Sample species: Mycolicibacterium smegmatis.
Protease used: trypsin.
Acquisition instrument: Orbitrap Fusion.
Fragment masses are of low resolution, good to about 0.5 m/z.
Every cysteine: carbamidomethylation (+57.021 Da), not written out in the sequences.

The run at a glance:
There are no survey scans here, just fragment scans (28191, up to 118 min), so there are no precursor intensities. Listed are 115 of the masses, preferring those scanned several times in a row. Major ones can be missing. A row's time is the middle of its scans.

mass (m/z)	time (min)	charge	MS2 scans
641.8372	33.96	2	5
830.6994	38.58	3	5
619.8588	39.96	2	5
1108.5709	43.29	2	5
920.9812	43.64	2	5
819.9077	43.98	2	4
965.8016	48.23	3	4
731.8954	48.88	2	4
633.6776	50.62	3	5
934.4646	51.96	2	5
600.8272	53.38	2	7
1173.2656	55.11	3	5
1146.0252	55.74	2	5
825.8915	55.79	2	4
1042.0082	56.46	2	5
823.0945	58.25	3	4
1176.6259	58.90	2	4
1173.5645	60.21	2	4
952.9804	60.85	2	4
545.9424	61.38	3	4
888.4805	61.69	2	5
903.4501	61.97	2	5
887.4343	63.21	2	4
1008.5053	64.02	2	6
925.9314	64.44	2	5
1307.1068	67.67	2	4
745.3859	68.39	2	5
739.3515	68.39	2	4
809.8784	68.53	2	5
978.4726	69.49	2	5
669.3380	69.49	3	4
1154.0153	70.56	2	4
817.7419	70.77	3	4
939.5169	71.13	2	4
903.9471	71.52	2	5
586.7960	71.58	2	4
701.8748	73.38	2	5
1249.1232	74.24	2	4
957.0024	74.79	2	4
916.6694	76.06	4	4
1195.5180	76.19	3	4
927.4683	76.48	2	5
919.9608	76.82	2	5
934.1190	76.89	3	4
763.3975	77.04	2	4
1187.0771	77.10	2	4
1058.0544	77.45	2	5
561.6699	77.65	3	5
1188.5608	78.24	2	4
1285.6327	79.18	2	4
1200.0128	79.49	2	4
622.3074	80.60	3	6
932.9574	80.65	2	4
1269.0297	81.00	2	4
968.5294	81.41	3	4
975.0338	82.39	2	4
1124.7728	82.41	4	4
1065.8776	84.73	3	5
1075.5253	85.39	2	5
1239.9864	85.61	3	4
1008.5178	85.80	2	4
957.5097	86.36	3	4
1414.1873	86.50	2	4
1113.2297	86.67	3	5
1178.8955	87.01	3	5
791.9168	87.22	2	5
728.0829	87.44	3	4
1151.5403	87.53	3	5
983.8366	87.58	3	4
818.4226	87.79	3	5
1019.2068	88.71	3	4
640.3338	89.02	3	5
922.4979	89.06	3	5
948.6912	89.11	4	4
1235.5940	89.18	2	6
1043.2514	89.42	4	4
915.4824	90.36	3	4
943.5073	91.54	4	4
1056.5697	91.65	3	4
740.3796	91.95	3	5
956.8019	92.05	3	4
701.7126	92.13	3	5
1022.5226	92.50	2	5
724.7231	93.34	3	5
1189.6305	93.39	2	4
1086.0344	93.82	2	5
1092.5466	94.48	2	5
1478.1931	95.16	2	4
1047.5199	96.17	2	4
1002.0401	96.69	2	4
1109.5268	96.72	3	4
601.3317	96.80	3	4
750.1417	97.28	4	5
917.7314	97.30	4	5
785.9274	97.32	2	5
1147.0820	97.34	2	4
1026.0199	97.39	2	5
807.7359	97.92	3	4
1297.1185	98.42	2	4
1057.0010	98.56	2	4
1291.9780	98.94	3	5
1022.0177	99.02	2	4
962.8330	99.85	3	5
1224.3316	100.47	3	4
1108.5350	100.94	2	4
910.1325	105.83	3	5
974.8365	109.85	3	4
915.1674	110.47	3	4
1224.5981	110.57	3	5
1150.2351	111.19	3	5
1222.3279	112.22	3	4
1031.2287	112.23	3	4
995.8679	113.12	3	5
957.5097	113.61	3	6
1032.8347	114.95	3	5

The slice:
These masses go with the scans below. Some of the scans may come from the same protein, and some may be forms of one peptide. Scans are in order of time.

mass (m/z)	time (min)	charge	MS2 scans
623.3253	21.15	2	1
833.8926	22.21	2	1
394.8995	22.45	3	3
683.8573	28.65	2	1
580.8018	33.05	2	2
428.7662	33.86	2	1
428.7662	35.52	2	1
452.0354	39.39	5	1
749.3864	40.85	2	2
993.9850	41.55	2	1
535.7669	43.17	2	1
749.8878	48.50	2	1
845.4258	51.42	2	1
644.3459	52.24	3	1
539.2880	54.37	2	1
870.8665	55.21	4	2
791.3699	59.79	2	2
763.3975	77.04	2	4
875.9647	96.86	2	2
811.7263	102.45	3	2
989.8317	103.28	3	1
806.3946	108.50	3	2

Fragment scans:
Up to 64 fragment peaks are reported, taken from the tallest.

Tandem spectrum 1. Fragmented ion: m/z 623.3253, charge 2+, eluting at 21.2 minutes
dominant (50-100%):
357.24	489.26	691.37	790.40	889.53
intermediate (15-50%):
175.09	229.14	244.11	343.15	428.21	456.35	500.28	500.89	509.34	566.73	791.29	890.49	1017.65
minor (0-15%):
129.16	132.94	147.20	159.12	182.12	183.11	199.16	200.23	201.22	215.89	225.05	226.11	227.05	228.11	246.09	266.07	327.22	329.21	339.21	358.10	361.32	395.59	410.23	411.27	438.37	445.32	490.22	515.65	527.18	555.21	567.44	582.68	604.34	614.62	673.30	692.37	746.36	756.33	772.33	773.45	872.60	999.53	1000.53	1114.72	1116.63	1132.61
Peak annotations:
* 175.09 = y1
* 229.14 = b2
* 329.21 = a3
* 339.21 = b3-H2O
* 343.15 = y3-H2O
* 357.24 = b3
* 358.10 = b3 13C
* 361.32 = y3
* 395.59 = y7++
* 428.21 = a4
* 438.37 = b4-H2O
* 445.32 = y8++
* 456.35 = b4
* 489.26 = y4
* 490.22 = y4 13C
* 500.28 = y9-H2O++
* 509.34 = y9++
* 555.21 = b5
* 566.73 = y10++
* 604.34 = y5
* 673.30 = y6-H2O
* 691.37 = y6
* 692.37 = y6 13C
* 772.33 = y7-H2O
* 790.40 = y7
* 791.29 = y7 13C
* 889.53 = y8
* 890.49 = y8 13C
* 999.53 = y9-H2O
* 1000.53 = y9-NH3
* 1017.65 = y9
* 1114.72 = y10-H2O
* 1132.61 = y10
Shortlist: {"LDQVVSDKGER": "almost certain"}
From: TnpR (tnpR, Q3L894)

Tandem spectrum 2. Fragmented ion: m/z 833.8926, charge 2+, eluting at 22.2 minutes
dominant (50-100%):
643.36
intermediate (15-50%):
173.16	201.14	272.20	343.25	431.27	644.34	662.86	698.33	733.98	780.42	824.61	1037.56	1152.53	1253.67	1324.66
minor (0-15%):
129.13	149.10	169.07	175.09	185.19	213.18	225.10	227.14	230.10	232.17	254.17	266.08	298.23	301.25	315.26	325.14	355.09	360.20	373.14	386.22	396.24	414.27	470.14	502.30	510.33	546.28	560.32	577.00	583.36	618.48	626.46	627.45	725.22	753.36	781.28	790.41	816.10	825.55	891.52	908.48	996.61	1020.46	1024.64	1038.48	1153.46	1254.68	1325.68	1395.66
Peak annotations:
* 173.16 = a2
* 175.09 = y1
* 201.14 = b2
* 232.17 = y2
* 254.17 = b3-H2O
* 272.20 = b3
* 315.26 = a4
* 325.14 = b4-H2O
* 343.25 = b4
* 360.20 = y3
* 386.22 = a5
* 396.24 = b5-H2O
* 414.27 = b5
* 431.27 = y4
* 546.28 = y5
* 577.00 = y10++
* 627.45 = y11++
* 643.36 = y6
* 644.34 = y6 13C
* 662.86 = y12++
* 698.33 = y13++
* 733.98 = y14++
* 780.42 = y7
* 781.28 = y7 13C
* 790.41 = y15++
* 891.52 = y8-NH3
* 908.48 = y8
* 996.61 = a10
* 1020.46 = y9-NH3
* 1024.64 = b10
* 1037.56 = y9
* 1038.48 = y9 13C
* 1152.53 = y10
* 1153.46 = y10 13C
* 1253.67 = y11
* 1254.68 = y11 13C
* 1324.66 = y12
* 1325.68 = y12 13C
* 1395.66 = y13
Shortlist: {"SLAAATDEQHPDAQGR": "almost certain"}
From: Transcriptional regulator MraZ (mraZ, A0R025)

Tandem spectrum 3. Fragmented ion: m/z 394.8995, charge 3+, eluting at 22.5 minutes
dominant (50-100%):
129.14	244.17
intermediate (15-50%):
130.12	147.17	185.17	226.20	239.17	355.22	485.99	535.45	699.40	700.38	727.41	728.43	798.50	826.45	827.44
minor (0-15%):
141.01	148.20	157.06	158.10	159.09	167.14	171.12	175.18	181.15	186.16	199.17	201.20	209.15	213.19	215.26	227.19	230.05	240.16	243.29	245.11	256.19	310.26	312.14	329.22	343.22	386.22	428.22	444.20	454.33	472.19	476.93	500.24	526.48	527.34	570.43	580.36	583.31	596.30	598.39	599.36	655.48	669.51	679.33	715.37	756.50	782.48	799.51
Peak annotations:
* 129.14 = y1-H2O
* 147.17 = y1
* 185.17 = a2
* 213.19 = b2
* 226.20 = y2-H2O
* 244.17 = y2
* 312.14 = b3
* 355.22 = b7++ or y3-H2O
* 485.99 = y9++
* 535.45 = y10++
* 715.37 = y7
Shortlist: {"IVVRPSGTEPK": "almost certain"}
From: Phosphoglucomutase/phosphomannomutase (MSMEG_1695, A0QT33)

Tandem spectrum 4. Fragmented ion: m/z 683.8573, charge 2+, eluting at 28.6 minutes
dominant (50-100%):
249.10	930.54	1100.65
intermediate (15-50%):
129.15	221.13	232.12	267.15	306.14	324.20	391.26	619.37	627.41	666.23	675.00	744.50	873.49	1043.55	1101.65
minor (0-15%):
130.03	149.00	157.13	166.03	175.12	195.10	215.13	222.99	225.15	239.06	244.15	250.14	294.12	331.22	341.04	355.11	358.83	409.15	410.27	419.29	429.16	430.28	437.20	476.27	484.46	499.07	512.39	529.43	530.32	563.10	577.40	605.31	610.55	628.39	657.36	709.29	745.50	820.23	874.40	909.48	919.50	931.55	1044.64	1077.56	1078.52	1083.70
Peak annotations:
* 157.13 = y1-H2O
* 175.12 = y1
* 215.13 = y2-NH3
* 232.12 = y2
* 239.06 = a2
* 249.10 = b2-H2O
* 267.15 = b2
* 306.14 = b3-H2O
* 324.20 = b3
* 331.22 = y3
* 409.15 = a4
* 419.29 = b4-H2O
* 430.28 = y4
* 437.20 = b4
* 476.27 = b5-H2O
* 512.39 = y5-NH3
* 529.43 = y5
* 530.32 = y5 13C
* 605.31 = b6-H2O
* 619.37 = y12++
* 657.36 = y6
* 675.00 = prec-H2O++
* 744.50 = y7
* 745.50 = y7 13C
* 873.49 = y8
* 874.40 = y8 13C
* 909.48 = a9
* 919.50 = b9-H2O
* 930.54 = y9
* 931.55 = y9 13C
* 1043.55 = y10
* 1044.64 = y10 13C
* 1100.65 = y11
* 1101.65 = y11 13C
Shortlist: {"EHGLGESQVVVGR": "almost certain"}
From: Phosphoglucomutase/phosphomannomutase (MSMEG_1695, A0QT33)

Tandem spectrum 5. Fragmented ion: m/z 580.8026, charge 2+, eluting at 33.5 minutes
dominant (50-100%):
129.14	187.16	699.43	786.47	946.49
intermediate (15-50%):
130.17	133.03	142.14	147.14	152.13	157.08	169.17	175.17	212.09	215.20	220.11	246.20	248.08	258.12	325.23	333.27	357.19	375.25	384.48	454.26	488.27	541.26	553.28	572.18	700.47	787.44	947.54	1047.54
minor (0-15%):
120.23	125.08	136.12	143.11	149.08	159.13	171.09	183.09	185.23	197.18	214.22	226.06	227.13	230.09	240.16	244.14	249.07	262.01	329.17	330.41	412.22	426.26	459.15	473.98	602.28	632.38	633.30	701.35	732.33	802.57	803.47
Peak annotations:
* 129.14 = y1-H2O
* 147.14 = y1
* 187.16 = a2
* 197.18 = b2-H2O
* 215.20 = b2
* 246.20 = y2
* 357.19 = b3-H2O
* 375.25 = y3 or b3
* 473.98 = y8++
* 488.27 = y4
* 541.26 = b5-H2O
* 602.28 = y5
* 699.43 = y6
* 700.47 = y6 13C
* 786.47 = y7
* 787.44 = y7 13C
* 946.49 = y8
* 947.54 = y8 13C
* 1047.54 = y9
Shortlist: {"LTCSPNIEVK": "almost certain"}
From: Proteasome-associated ATPase (mpa, A0QZ54)

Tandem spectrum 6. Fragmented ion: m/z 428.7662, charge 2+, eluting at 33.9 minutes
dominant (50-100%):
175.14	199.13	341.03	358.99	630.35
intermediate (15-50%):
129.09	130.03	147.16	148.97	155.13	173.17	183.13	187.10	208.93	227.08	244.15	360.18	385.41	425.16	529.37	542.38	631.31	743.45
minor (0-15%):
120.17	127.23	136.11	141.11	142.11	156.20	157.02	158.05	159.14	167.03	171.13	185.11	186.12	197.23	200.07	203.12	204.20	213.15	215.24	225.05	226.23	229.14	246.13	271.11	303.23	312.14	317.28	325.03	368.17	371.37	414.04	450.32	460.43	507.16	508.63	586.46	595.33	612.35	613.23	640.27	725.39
Peak annotations:
* 175.14 = y1
* 199.13 = a2
* 227.08 = b2
* 385.41 = y3
* 529.37 = y5
* 612.35 = y6-H2O
* 630.35 = y6
* 631.31 = y6 13C
* 743.45 = y7
Shortlist: {"LLTSGPIR": "almost certain"}
From: MOSC domain protein (MSMEI_3332, I7FE72)

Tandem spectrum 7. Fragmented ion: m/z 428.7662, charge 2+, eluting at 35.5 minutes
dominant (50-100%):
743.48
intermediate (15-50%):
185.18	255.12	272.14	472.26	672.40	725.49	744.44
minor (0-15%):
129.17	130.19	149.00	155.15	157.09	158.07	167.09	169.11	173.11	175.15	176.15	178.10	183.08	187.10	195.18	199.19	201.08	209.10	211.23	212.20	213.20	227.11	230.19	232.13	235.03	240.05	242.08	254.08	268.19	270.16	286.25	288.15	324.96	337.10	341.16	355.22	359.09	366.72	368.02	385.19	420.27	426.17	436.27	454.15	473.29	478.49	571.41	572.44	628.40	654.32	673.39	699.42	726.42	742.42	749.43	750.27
Same precursor as scan 6, but 2 min later. The peaks in common include scan 6's y1, y3 and y7.
Peak annotations:
* 157.09 = y1-H2O
* 175.15 = y1
* 199.19 = a2
* 270.16 = y2-H2O
* 288.15 = y2
* 385.19 = y3
* 472.26 = b5
* 473.29 = b5 13C
* 725.49 = y7-H2O
* 743.48 = y7
* 744.44 = y7 13C
Shortlist: {"LLTSGPIR": "about even"}
From: MOSC domain protein (MSMEI_3332, I7FE72), if the peptide is right

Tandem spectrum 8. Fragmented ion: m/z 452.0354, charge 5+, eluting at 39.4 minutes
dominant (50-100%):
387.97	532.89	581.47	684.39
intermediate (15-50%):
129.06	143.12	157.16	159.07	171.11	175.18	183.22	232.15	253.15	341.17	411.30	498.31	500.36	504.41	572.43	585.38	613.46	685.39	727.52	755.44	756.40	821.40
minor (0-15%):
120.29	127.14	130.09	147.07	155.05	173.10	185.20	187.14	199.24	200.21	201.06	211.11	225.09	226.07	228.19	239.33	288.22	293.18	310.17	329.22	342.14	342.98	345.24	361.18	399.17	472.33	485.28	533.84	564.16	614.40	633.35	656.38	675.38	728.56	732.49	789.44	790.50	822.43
Peak annotations:
* 157.16 = y1-H2O
* 175.18 = y1
* 232.15 = y2
* 342.98 = b6++ or y6++
* 361.18 = y3
* 387.97 = y11+++
* 411.30 = y7++
* 472.33 = a4
* 498.31 = y4
* 500.36 = b4
* 504.41 = y9++
* 532.89 = y10++
* 581.47 = y11++
* 613.46 = b5
* 684.39 = y6
* 685.39 = y6 13C
* 727.52 = a7
* 755.44 = b7
* 756.40 = b7 13C
* 821.40 = y7
Shortlist: {"IRETIAALGGLPGADHGEHEGR": "almost certain"}
From: FHA domain containing protein (MSMEI_1595, I7FGU0)

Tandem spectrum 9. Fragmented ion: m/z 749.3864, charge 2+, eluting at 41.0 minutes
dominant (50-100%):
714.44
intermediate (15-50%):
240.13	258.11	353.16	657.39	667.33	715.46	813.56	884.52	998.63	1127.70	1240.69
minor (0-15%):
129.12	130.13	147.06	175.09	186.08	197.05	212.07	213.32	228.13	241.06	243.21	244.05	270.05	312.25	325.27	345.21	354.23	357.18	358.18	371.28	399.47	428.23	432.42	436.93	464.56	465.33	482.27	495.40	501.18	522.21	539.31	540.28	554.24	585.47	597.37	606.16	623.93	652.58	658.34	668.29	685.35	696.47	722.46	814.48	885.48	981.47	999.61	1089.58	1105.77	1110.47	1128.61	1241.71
Peak annotations:
* 175.09 = y1
* 240.13 = b2-H2O
* 258.11 = b2
* 345.21 = y3
* 353.16 = b3-H2O
* 371.28 = b3
* 432.42 = y4
* 482.27 = b4-H2O
* 597.37 = b5-NH3
* 657.39 = y6
* 658.34 = y6 13C
* 667.33 = b6-H2O
* 685.35 = b6
* 696.47 = y7-H2O
* 714.44 = y7
* 715.46 = y7 13C
* 813.56 = y8
* 814.48 = y8 13C
* 884.52 = y9
* 885.48 = y9 13C
* 981.47 = y10-NH3
* 998.63 = y10
* 999.61 = y10 13C
* 1127.70 = y11
* 1128.61 = y11 13C
* 1240.69 = y12
* 1241.71 = y12 13C
Shortlist: {"EQLENAVGPQSGLR": "almost certain"}
From: Proteasome-associated ATPase (mpa, A0QZ54)

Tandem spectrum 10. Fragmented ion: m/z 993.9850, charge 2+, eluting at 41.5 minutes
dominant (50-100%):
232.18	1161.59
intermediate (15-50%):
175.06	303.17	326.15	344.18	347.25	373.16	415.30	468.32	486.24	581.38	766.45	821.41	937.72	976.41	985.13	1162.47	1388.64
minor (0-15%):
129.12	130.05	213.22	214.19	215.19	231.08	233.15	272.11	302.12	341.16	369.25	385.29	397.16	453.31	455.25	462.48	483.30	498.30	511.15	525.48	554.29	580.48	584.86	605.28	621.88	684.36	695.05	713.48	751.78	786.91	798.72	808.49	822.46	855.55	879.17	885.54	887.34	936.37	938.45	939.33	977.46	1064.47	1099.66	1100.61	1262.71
Against scan 8, the neutral mass is about 269.19 Da lighter. Recurring here: scan 8's y1, y2, y4, y6 and y7. Moved by the same mass: scan 8's b4 to 231.08 (b2 here), b5 to 344.18 (b3 here), b7 to 486.24 (b5 here).
Peak annotations:
* 175.06 = y1
* 231.08 = b2
* 232.18 = y2
* 326.15 = b3-H2O
* 344.18 = b3
* 397.16 = b4-H2O
* 415.30 = b4
* 468.32 = b5-H2O
* 486.24 = b5
* 498.30 = y4
* 581.38 = b6-H2O or y11++
* 684.36 = y6
* 695.05 = y14++
* 713.48 = b8
* 786.91 = y16++
* 808.49 = b9-H2O
* 821.41 = y7
* 879.17 = y18++
* 936.37 = y8
* 985.13 = prec-H2O++
* 1064.47 = y10
* 1161.59 = y11
* 1162.47 = y11 13C
* 1388.64 = y14
Shortlist: {"ETIAALGGLPGADHGEHEGR": "almost certain"}
From: FHA domain containing protein (MSMEI_1595, I7FGU0)

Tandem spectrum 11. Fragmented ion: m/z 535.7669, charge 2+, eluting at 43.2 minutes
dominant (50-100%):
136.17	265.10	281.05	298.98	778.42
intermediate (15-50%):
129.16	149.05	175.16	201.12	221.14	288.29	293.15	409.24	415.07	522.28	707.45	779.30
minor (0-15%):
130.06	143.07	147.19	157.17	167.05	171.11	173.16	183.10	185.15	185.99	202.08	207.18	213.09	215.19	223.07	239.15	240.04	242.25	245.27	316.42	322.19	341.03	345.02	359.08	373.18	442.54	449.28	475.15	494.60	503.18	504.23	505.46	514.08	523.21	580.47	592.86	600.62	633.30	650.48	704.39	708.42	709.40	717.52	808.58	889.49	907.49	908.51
Peak annotations:
* 157.17 = y1-H2O
* 175.16 = y1
* 265.10 = a2
* 293.15 = b2
* 322.19 = y2
* 409.24 = y3
* 522.28 = y4
* 523.21 = y4 13C
* 633.30 = y5-NH3
* 650.48 = y5
* 707.45 = y6
* 708.42 = y6 13C
* 778.42 = y7
* 779.30 = y7 13C
* 889.49 = y8-H2O
* 907.49 = y8
* 908.51 = y8 13C
Shortlist: {"YEAGQISFR": "almost certain"}
From: Glucosamine-6-phosphate deaminase (nagB, A0QU88)

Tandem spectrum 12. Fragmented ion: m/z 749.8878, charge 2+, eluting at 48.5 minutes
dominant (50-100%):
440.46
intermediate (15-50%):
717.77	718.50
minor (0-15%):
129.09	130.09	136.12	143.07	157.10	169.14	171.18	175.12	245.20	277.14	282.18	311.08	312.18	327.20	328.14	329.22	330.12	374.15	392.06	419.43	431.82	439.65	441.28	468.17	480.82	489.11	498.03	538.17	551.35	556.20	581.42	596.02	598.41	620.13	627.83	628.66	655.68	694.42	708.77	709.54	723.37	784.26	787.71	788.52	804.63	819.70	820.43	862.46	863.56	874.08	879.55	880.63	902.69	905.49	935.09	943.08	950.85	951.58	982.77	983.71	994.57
Peak annotations:
* 175.12 = y1
* 245.20 = b2
* 329.22 = y3
* 374.15 = b3-H2O
* 440.46 = y8++
* 581.42 = y5-NH3
* 694.42 = y6-NH3
* 788.52 = b7
* 879.55 = y8
* 880.63 = y8 13C
Shortlist: {"EDM[Oxidation]IDPAILRPGR": "almost certain"}
From: Proteasome-associated ATPase (mpa, A0QZ54)

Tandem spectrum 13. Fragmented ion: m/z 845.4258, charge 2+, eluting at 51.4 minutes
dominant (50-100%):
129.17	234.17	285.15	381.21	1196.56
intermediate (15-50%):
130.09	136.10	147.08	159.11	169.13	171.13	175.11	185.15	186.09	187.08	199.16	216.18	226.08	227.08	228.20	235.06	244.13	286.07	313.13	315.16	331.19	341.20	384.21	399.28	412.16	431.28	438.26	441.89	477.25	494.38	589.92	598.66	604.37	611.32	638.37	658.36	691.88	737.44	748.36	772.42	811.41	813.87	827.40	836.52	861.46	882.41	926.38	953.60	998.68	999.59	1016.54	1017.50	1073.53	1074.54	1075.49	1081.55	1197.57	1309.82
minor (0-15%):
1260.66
Peak annotations:
* 129.17 = y1-H2O
* 147.08 = y1
* 216.18 = y2-H2O
* 226.08 = b2-NH3
* 234.17 = y2
* 381.21 = y3
* 399.28 = b3
* 431.28 = y8-H2O++
* 441.89 = b8++
* 477.25 = y4-NH3 or b9++
* 494.38 = y4
* 611.32 = b5
* 737.44 = y6
* 772.42 = b14++
* 811.41 = b7
* 836.52 = prec-H2O++
* 861.46 = y8-H2O
* 882.41 = b8
* 953.60 = b9
* 1081.55 = b10
* 1196.56 = b11
* 1197.57 = b11 13C
Shortlist: {"IERPDAEAAQDIFSK": "almost certain"}
From: Proteasome-associated ATPase (mpa, A0QZ54)

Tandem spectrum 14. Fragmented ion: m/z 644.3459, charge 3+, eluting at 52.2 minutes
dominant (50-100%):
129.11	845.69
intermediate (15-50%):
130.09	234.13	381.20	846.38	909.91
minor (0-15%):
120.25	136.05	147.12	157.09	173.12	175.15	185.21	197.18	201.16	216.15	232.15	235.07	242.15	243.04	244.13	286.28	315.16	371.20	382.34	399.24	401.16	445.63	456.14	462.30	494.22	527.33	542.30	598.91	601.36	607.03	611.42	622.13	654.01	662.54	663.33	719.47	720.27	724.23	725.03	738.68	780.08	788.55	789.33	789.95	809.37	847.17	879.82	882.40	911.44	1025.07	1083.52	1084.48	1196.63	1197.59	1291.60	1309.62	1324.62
Relative to scan 13, this peptide measures about 241.18 Da heavier. The peaks in common include that scan's y1, y2, y3 and y4.
Peak annotations:
* 129.11 = y1-H2O
* 147.12 = y1
* 216.15 = y2-H2O
* 234.13 = y2
* 242.15 = b2
* 381.20 = y3
* 382.34 = y3 13C
* 462.30 = b8++
* 494.22 = y4
* 607.03 = y16+++
* 789.33 = y14++
* 845.69 = y15++
* 909.91 = y16++
* 1291.60 = y12
Shortlist: {"IKIERPDAEAAQDIFSK": "almost certain"}
From: Proteasome-associated ATPase (mpa, A0QZ54)

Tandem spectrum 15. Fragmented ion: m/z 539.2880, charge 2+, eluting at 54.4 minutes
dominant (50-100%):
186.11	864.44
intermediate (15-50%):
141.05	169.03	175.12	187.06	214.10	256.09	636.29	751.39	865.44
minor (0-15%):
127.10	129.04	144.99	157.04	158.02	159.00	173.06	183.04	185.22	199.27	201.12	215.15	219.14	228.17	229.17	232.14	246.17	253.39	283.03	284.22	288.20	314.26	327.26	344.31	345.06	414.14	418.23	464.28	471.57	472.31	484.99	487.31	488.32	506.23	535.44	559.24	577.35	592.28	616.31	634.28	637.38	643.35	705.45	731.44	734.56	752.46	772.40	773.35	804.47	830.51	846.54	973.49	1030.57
Peak annotations:
* 157.04 = y1-H2O
* 158.02 = y1-NH3
* 175.12 = y1
* 186.11 = a2
* 214.10 = b2
* 228.17 = y2-H2O
* 229.17 = y2-NH3
* 246.17 = y2
* 327.26 = b3
* 414.14 = a4
* 464.28 = y4
* 535.44 = y5
* 636.29 = y6
* 637.38 = y6 13C
* 751.39 = y7
* 752.46 = y7 13C
* 804.47 = a8
* 846.54 = y8-H2O
* 864.44 = y8
* 865.44 = y8 13C
Shortlist: {"NVIDTAFAAR": "almost certain"}
From: Glucosamine-6-phosphate deaminase (nagB, A0QU88)

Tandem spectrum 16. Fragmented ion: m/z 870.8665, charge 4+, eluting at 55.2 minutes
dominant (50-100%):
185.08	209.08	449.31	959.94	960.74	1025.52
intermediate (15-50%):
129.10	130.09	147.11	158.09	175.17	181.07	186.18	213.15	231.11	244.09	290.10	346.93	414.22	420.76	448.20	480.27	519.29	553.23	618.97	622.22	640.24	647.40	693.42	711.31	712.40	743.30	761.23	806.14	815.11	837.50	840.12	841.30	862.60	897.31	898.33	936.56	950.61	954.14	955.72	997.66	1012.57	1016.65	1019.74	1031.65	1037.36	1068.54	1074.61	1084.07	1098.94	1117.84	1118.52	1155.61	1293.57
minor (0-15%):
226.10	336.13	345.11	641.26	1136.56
Peak annotations:
* 129.10 = y2-H2O
* 147.11 = y2
* 181.07 = a2
* 209.08 = b2
* 244.09 = y3-NH3
* 420.76 = b9++
* 449.31 = b10++
* 553.23 = b6
* 622.22 = b7-H2O
* 640.24 = b7
* 641.26 = b7 13C
* 711.31 = b8
* 712.40 = b8 13C
* 897.31 = b10
* 898.33 = b10 13C
* 959.94 = b29+++
* 997.66 = b30+++
* 1037.36 = b12-H2O
Shortlist: {"HAGGDDSAEGASVIDFAQHDSQHEGGDGELTENAG": "highly likely"}
From: FHA domain containing protein (MSMEI_1595, I7FGU0)

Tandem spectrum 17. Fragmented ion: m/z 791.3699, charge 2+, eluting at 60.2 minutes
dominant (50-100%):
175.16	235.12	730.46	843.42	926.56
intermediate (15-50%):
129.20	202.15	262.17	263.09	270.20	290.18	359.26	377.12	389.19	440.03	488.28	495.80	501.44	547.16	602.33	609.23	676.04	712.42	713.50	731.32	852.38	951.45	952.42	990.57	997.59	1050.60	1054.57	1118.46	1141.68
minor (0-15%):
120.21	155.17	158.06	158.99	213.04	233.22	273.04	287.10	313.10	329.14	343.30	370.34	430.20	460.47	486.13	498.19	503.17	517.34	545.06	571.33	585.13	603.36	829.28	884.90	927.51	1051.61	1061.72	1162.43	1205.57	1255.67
Peak annotations:
* 120.21 = imm. F
* 158.06 = y1-NH3
* 175.16 = y1
* 235.12 = a2
* 263.09 = b2
* 290.18 = y2
* 377.12 = b3
* 389.19 = y3
* 488.28 = y4
* 495.80 = y8++
* 503.17 = b5-H2O
* 602.33 = y5
* 603.36 = y5 13C
* 712.42 = y6-H2O
* 730.46 = y6
* 731.32 = y6 13C
* 843.42 = y7
* 852.38 = b8
* 952.42 = a9
* 990.57 = y8
* 1118.46 = y10
* 1205.57 = y11
Shortlist: {"DFNSGAM[Oxidation]IQNVVDR": "almost certain"}
From: Proteasome-associated ATPase (mpa, A0QZ54)

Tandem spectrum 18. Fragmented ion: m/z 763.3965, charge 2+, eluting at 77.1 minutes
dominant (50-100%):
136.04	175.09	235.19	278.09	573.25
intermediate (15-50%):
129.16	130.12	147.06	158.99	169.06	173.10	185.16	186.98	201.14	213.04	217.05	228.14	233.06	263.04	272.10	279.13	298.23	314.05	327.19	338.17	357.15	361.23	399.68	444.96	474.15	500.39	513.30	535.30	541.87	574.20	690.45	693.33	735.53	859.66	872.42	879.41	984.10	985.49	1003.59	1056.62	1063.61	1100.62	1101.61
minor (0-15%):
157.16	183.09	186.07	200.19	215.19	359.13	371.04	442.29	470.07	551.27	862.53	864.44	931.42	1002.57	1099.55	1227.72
Peak annotations:
* 129.16 = a2
* 157.16 = b2 or y1-H2O
* 175.09 = y1
* 200.19 = a3
* 228.14 = b3
* 272.10 = y2-H2O
* 357.15 = b4
* 361.23 = y3
* 442.29 = a5
* 513.30 = a6
* 573.25 = y5
* 574.20 = y5 13C
* 872.42 = y8
* 985.49 = y9
* 1056.62 = y10
Shortlist: {"VGAEIAIALDPDADR": "almost certain"}
From: Phosphoglucomutase/phosphomannomutase (MSMEG_1695, A0QT33)

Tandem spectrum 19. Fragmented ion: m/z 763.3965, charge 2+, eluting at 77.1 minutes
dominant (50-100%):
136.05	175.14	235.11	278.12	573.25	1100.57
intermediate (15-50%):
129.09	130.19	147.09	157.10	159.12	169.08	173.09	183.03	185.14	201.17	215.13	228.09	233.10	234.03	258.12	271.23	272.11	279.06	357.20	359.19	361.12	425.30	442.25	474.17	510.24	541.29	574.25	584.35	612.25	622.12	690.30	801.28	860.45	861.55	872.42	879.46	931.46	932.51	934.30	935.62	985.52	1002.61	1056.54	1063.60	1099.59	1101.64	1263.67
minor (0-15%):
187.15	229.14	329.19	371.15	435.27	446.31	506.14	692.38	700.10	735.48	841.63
Same precursor as scan 18 and at about the same time. The peaks in common include that scan's b3, b4, y1, y3, y5, y8, y9 and y10.
Peak annotations:
* 129.09 = a2
* 157.10 = b2
* 175.14 = y1
* 228.09 = b3
* 272.11 = y2-H2O
* 329.19 = a4
* 357.20 = b4
* 361.12 = y3
* 442.25 = a5
* 541.29 = b6
* 573.25 = y5
* 574.25 = y5 13C
* 801.28 = y7
* 872.42 = y8
* 935.62 = b10-H2O
* 985.52 = y9
* 1056.54 = y10
Shortlist: {"VGAEIAIALDPDADR": "almost certain"}
From: Phosphoglucomutase/phosphomannomutase (MSMEG_1695, A0QT33)

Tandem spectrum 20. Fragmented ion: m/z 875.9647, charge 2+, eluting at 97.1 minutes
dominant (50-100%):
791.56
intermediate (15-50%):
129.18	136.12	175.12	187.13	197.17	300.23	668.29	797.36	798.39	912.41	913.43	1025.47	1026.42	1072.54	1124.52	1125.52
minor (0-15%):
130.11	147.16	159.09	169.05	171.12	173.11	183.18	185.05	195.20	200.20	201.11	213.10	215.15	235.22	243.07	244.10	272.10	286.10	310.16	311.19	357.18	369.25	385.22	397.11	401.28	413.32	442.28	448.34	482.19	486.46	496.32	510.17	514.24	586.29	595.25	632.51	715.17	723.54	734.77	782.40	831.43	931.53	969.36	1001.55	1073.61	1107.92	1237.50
Peak annotations:
* 136.12 = imm. Y
* 175.12 = y1
* 187.13 = a2
* 197.17 = b2-H2O
* 215.15 = b2
* 300.23 = a3
* 310.16 = b3-H2O
* 357.18 = a4
* 385.22 = b4
* 496.32 = b5-H2O
* 510.17 = y4
* 514.24 = b5
* 668.29 = y6
* 797.36 = y7
* 798.39 = y7 13C
* 912.41 = y8
* 1025.47 = y9
* 1026.42 = y9 13C
* 1124.52 = y10
* 1237.50 = y11
Shortlist: {"ITLGELVIDEGTYTAR": "almost certain"}
From: Transcriptional regulatory protein glnR (MSMEI_5631, I7GEU0)

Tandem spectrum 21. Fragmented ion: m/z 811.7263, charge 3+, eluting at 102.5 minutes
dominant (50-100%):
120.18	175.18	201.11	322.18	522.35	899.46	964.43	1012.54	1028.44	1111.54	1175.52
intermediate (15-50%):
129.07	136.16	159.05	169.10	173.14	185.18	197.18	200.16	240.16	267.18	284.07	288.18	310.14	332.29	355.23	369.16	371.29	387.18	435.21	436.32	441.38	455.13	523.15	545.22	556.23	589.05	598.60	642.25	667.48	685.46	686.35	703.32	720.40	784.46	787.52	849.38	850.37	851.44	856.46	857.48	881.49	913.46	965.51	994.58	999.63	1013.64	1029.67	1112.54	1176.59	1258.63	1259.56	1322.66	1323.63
Peak annotations:
* 120.18 = imm. F
* 175.18 = y1
* 240.16 = b2-H2O
* 322.18 = y2
* 435.21 = y3
* 441.38 = b9-H2O++
* 522.35 = y4
* 545.22 = b5
* 556.23 = b11++
* 703.32 = b7
* 784.46 = y6
* 881.49 = b9-H2O
* 899.46 = b9
* 913.46 = y7
* 1012.54 = b10
* 1013.64 = b10 13C
* 1028.44 = y8
* 1111.54 = b11
* 1112.54 = b11 13C
* 1175.52 = y9
* 1176.59 = y9 13C
* 1258.63 = b12
* 1259.56 = b12 13C
* 1322.66 = y10
* 1323.63 = y10 13C
Shortlist: {"EKASEGTPVIVFFDEM[Oxidation]DSIFR": "almost certain"}
From: Proteasome-associated ATPase (mpa, A0QZ54)

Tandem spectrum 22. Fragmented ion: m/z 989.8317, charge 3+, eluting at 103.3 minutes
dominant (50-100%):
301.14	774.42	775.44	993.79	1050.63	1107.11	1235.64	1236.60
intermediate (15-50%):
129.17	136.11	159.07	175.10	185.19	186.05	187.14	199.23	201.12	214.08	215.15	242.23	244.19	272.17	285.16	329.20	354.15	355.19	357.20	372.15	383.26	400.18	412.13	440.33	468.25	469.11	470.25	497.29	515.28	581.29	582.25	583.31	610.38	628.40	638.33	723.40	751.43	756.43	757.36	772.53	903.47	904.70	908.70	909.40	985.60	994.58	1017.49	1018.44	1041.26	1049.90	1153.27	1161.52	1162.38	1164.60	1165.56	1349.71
Peak annotations:
* 159.07 = a2
* 175.10 = y1
* 187.14 = b2
* 244.19 = b3 or y2-H2O
* 301.14 = b4
* 400.18 = b5
* 497.29 = b6-H2O
* 610.38 = b7-H2O
* 628.40 = b7
* 756.43 = b8
* 774.42 = y8
* 775.44 = y8 13C
* 903.47 = y9
* 908.70 = y18++
* 993.79 = y20++
* 1017.49 = y10
* 1018.44 = y10 13C
* 1041.26 = y21-H2O++
* 1164.60 = y11
* 1165.56 = y11 13C
* 1235.64 = y12
* 1236.60 = y12 13C
Shortlist: {"DAGGVDLQILGIGTDGHIAFNEPGSSLASR": "almost certain"}
From: Glucosamine-6-phosphate deaminase (nagB, A0QU88)

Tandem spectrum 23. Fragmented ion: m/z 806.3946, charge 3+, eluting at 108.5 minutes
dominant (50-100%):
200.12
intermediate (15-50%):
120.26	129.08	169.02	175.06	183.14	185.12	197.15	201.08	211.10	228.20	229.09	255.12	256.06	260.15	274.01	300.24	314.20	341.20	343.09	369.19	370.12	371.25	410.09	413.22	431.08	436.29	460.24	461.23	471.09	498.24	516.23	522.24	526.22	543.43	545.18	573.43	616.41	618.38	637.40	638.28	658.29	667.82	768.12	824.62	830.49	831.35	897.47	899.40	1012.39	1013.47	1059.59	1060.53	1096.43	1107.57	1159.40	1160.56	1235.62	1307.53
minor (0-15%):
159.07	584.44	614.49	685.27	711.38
Compared with scan 21, the neutral mass is about 16.00 Da lighter. Shared peaks include that scan's b5, b9, y1 and y4. Shifted by that mass: that scan's y6 to 768.12, y7 to 897.47, y8 to 1012.39, y9 to 1159.40.
Peak annotations:
* 175.06 = y1
* 522.24 = y4
* 545.18 = b5
* 637.40 = y5
* 685.27 = b7-H2O
* 768.12 = y6
* 897.47 = y7
* 899.40 = b9
* 1012.39 = y8
* 1013.47 = y8 13C
* 1159.40 = y9
* 1160.56 = y9 13C
Shortlist: {"EKASEGTPVIVFFDEMDSIFR": "almost certain"}
From: Proteasome-associated ATPase (mpa, A0QZ54)

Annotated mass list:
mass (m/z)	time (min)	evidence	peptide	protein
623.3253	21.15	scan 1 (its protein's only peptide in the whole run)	LDQVVSDKGER	tnpR (rests on one peptide)
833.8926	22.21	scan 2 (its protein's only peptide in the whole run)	SLAAATDEQHPDAQGR	mraZ (rests on one peptide)
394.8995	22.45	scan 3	IVVRPSGTEPK	Phosphoglucomutase/phosphomannomutase (A0QT33)
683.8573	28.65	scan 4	EHGLGESQVVVGR	Phosphoglucomutase/phosphomannomutase (A0QT33)
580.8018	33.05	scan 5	LTCSPNIEVK	mpa
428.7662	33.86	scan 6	LLTSGPIR	MOSC domain protein (I7FE72)
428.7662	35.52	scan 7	LLTSGPIR (uncertain)	MOSC domain protein (I7FE72), if the peptide is right
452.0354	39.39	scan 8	IRETIAALGGLPGADHGEHEGR	FHA domain containing protein (I7FGU0)
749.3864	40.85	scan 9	EQLENAVGPQSGLR	mpa
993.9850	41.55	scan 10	ETIAALGGLPGADHGEHEGR	FHA domain containing protein (I7FGU0)
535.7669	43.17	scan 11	YEAGQISFR	nagB
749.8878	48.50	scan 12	EDM[Oxidation]IDPAILRPGR	mpa
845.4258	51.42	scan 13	IERPDAEAAQDIFSK	mpa
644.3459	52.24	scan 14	IKIERPDAEAAQDIFSK	mpa
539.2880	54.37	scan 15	NVIDTAFAAR	nagB
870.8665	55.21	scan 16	HAGGDDSAEGASVIDFAQHDSQHEGGDGELTENAG	FHA domain containing protein (I7FGU0)
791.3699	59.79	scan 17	DFNSGAM[Oxidation]IQNVVDR	mpa
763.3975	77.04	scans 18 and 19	VGAEIAIALDPDADR	Phosphoglucomutase/phosphomannomutase (A0QT33)
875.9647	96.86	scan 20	ITLGELVIDEGTYTAR	Transcriptional regulatory protein glnR (I7GEU0)
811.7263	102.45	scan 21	EKASEGTPVIVFFDEM[Oxidation]DSIFR	mpa
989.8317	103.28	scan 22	DAGGVDLQILGIGTDGHIAFNEPGSSLASR	nagB
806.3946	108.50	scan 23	EKASEGTPVIVFFDEMDSIFR	mpa

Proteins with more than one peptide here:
- Scans 3, 4, 18 and 19: 3 peptides of Phosphoglucomutase/phosphomannomutase (MSMEG_1695, A0QT33). These scans cover residues 76-88, 276-290 and 492-502 of its 538 residues.
- Scans 5, 9, 12, 13, 14, 17, 21 and 23: 7 peptides of Proteasome-associated ATPase (mpa, A0QZ54). These scans cover residues 42-55, 128-137, 362-382, 422-434, 439-455 and 516-529 of its 613 residues.
- Scans 8, 10 and 16: 3 peptides of FHA domain containing protein (MSMEI_1595, I7FGU0). These scans cover residues 143-199 of its 199 residues.
- Scans 11, 15 and 22: 3 peptides of Glucosamine-6-phosphate deaminase (nagB, A0QU88). These scans cover residues 51-59, 82-91 and 122-151 of its 261 residues.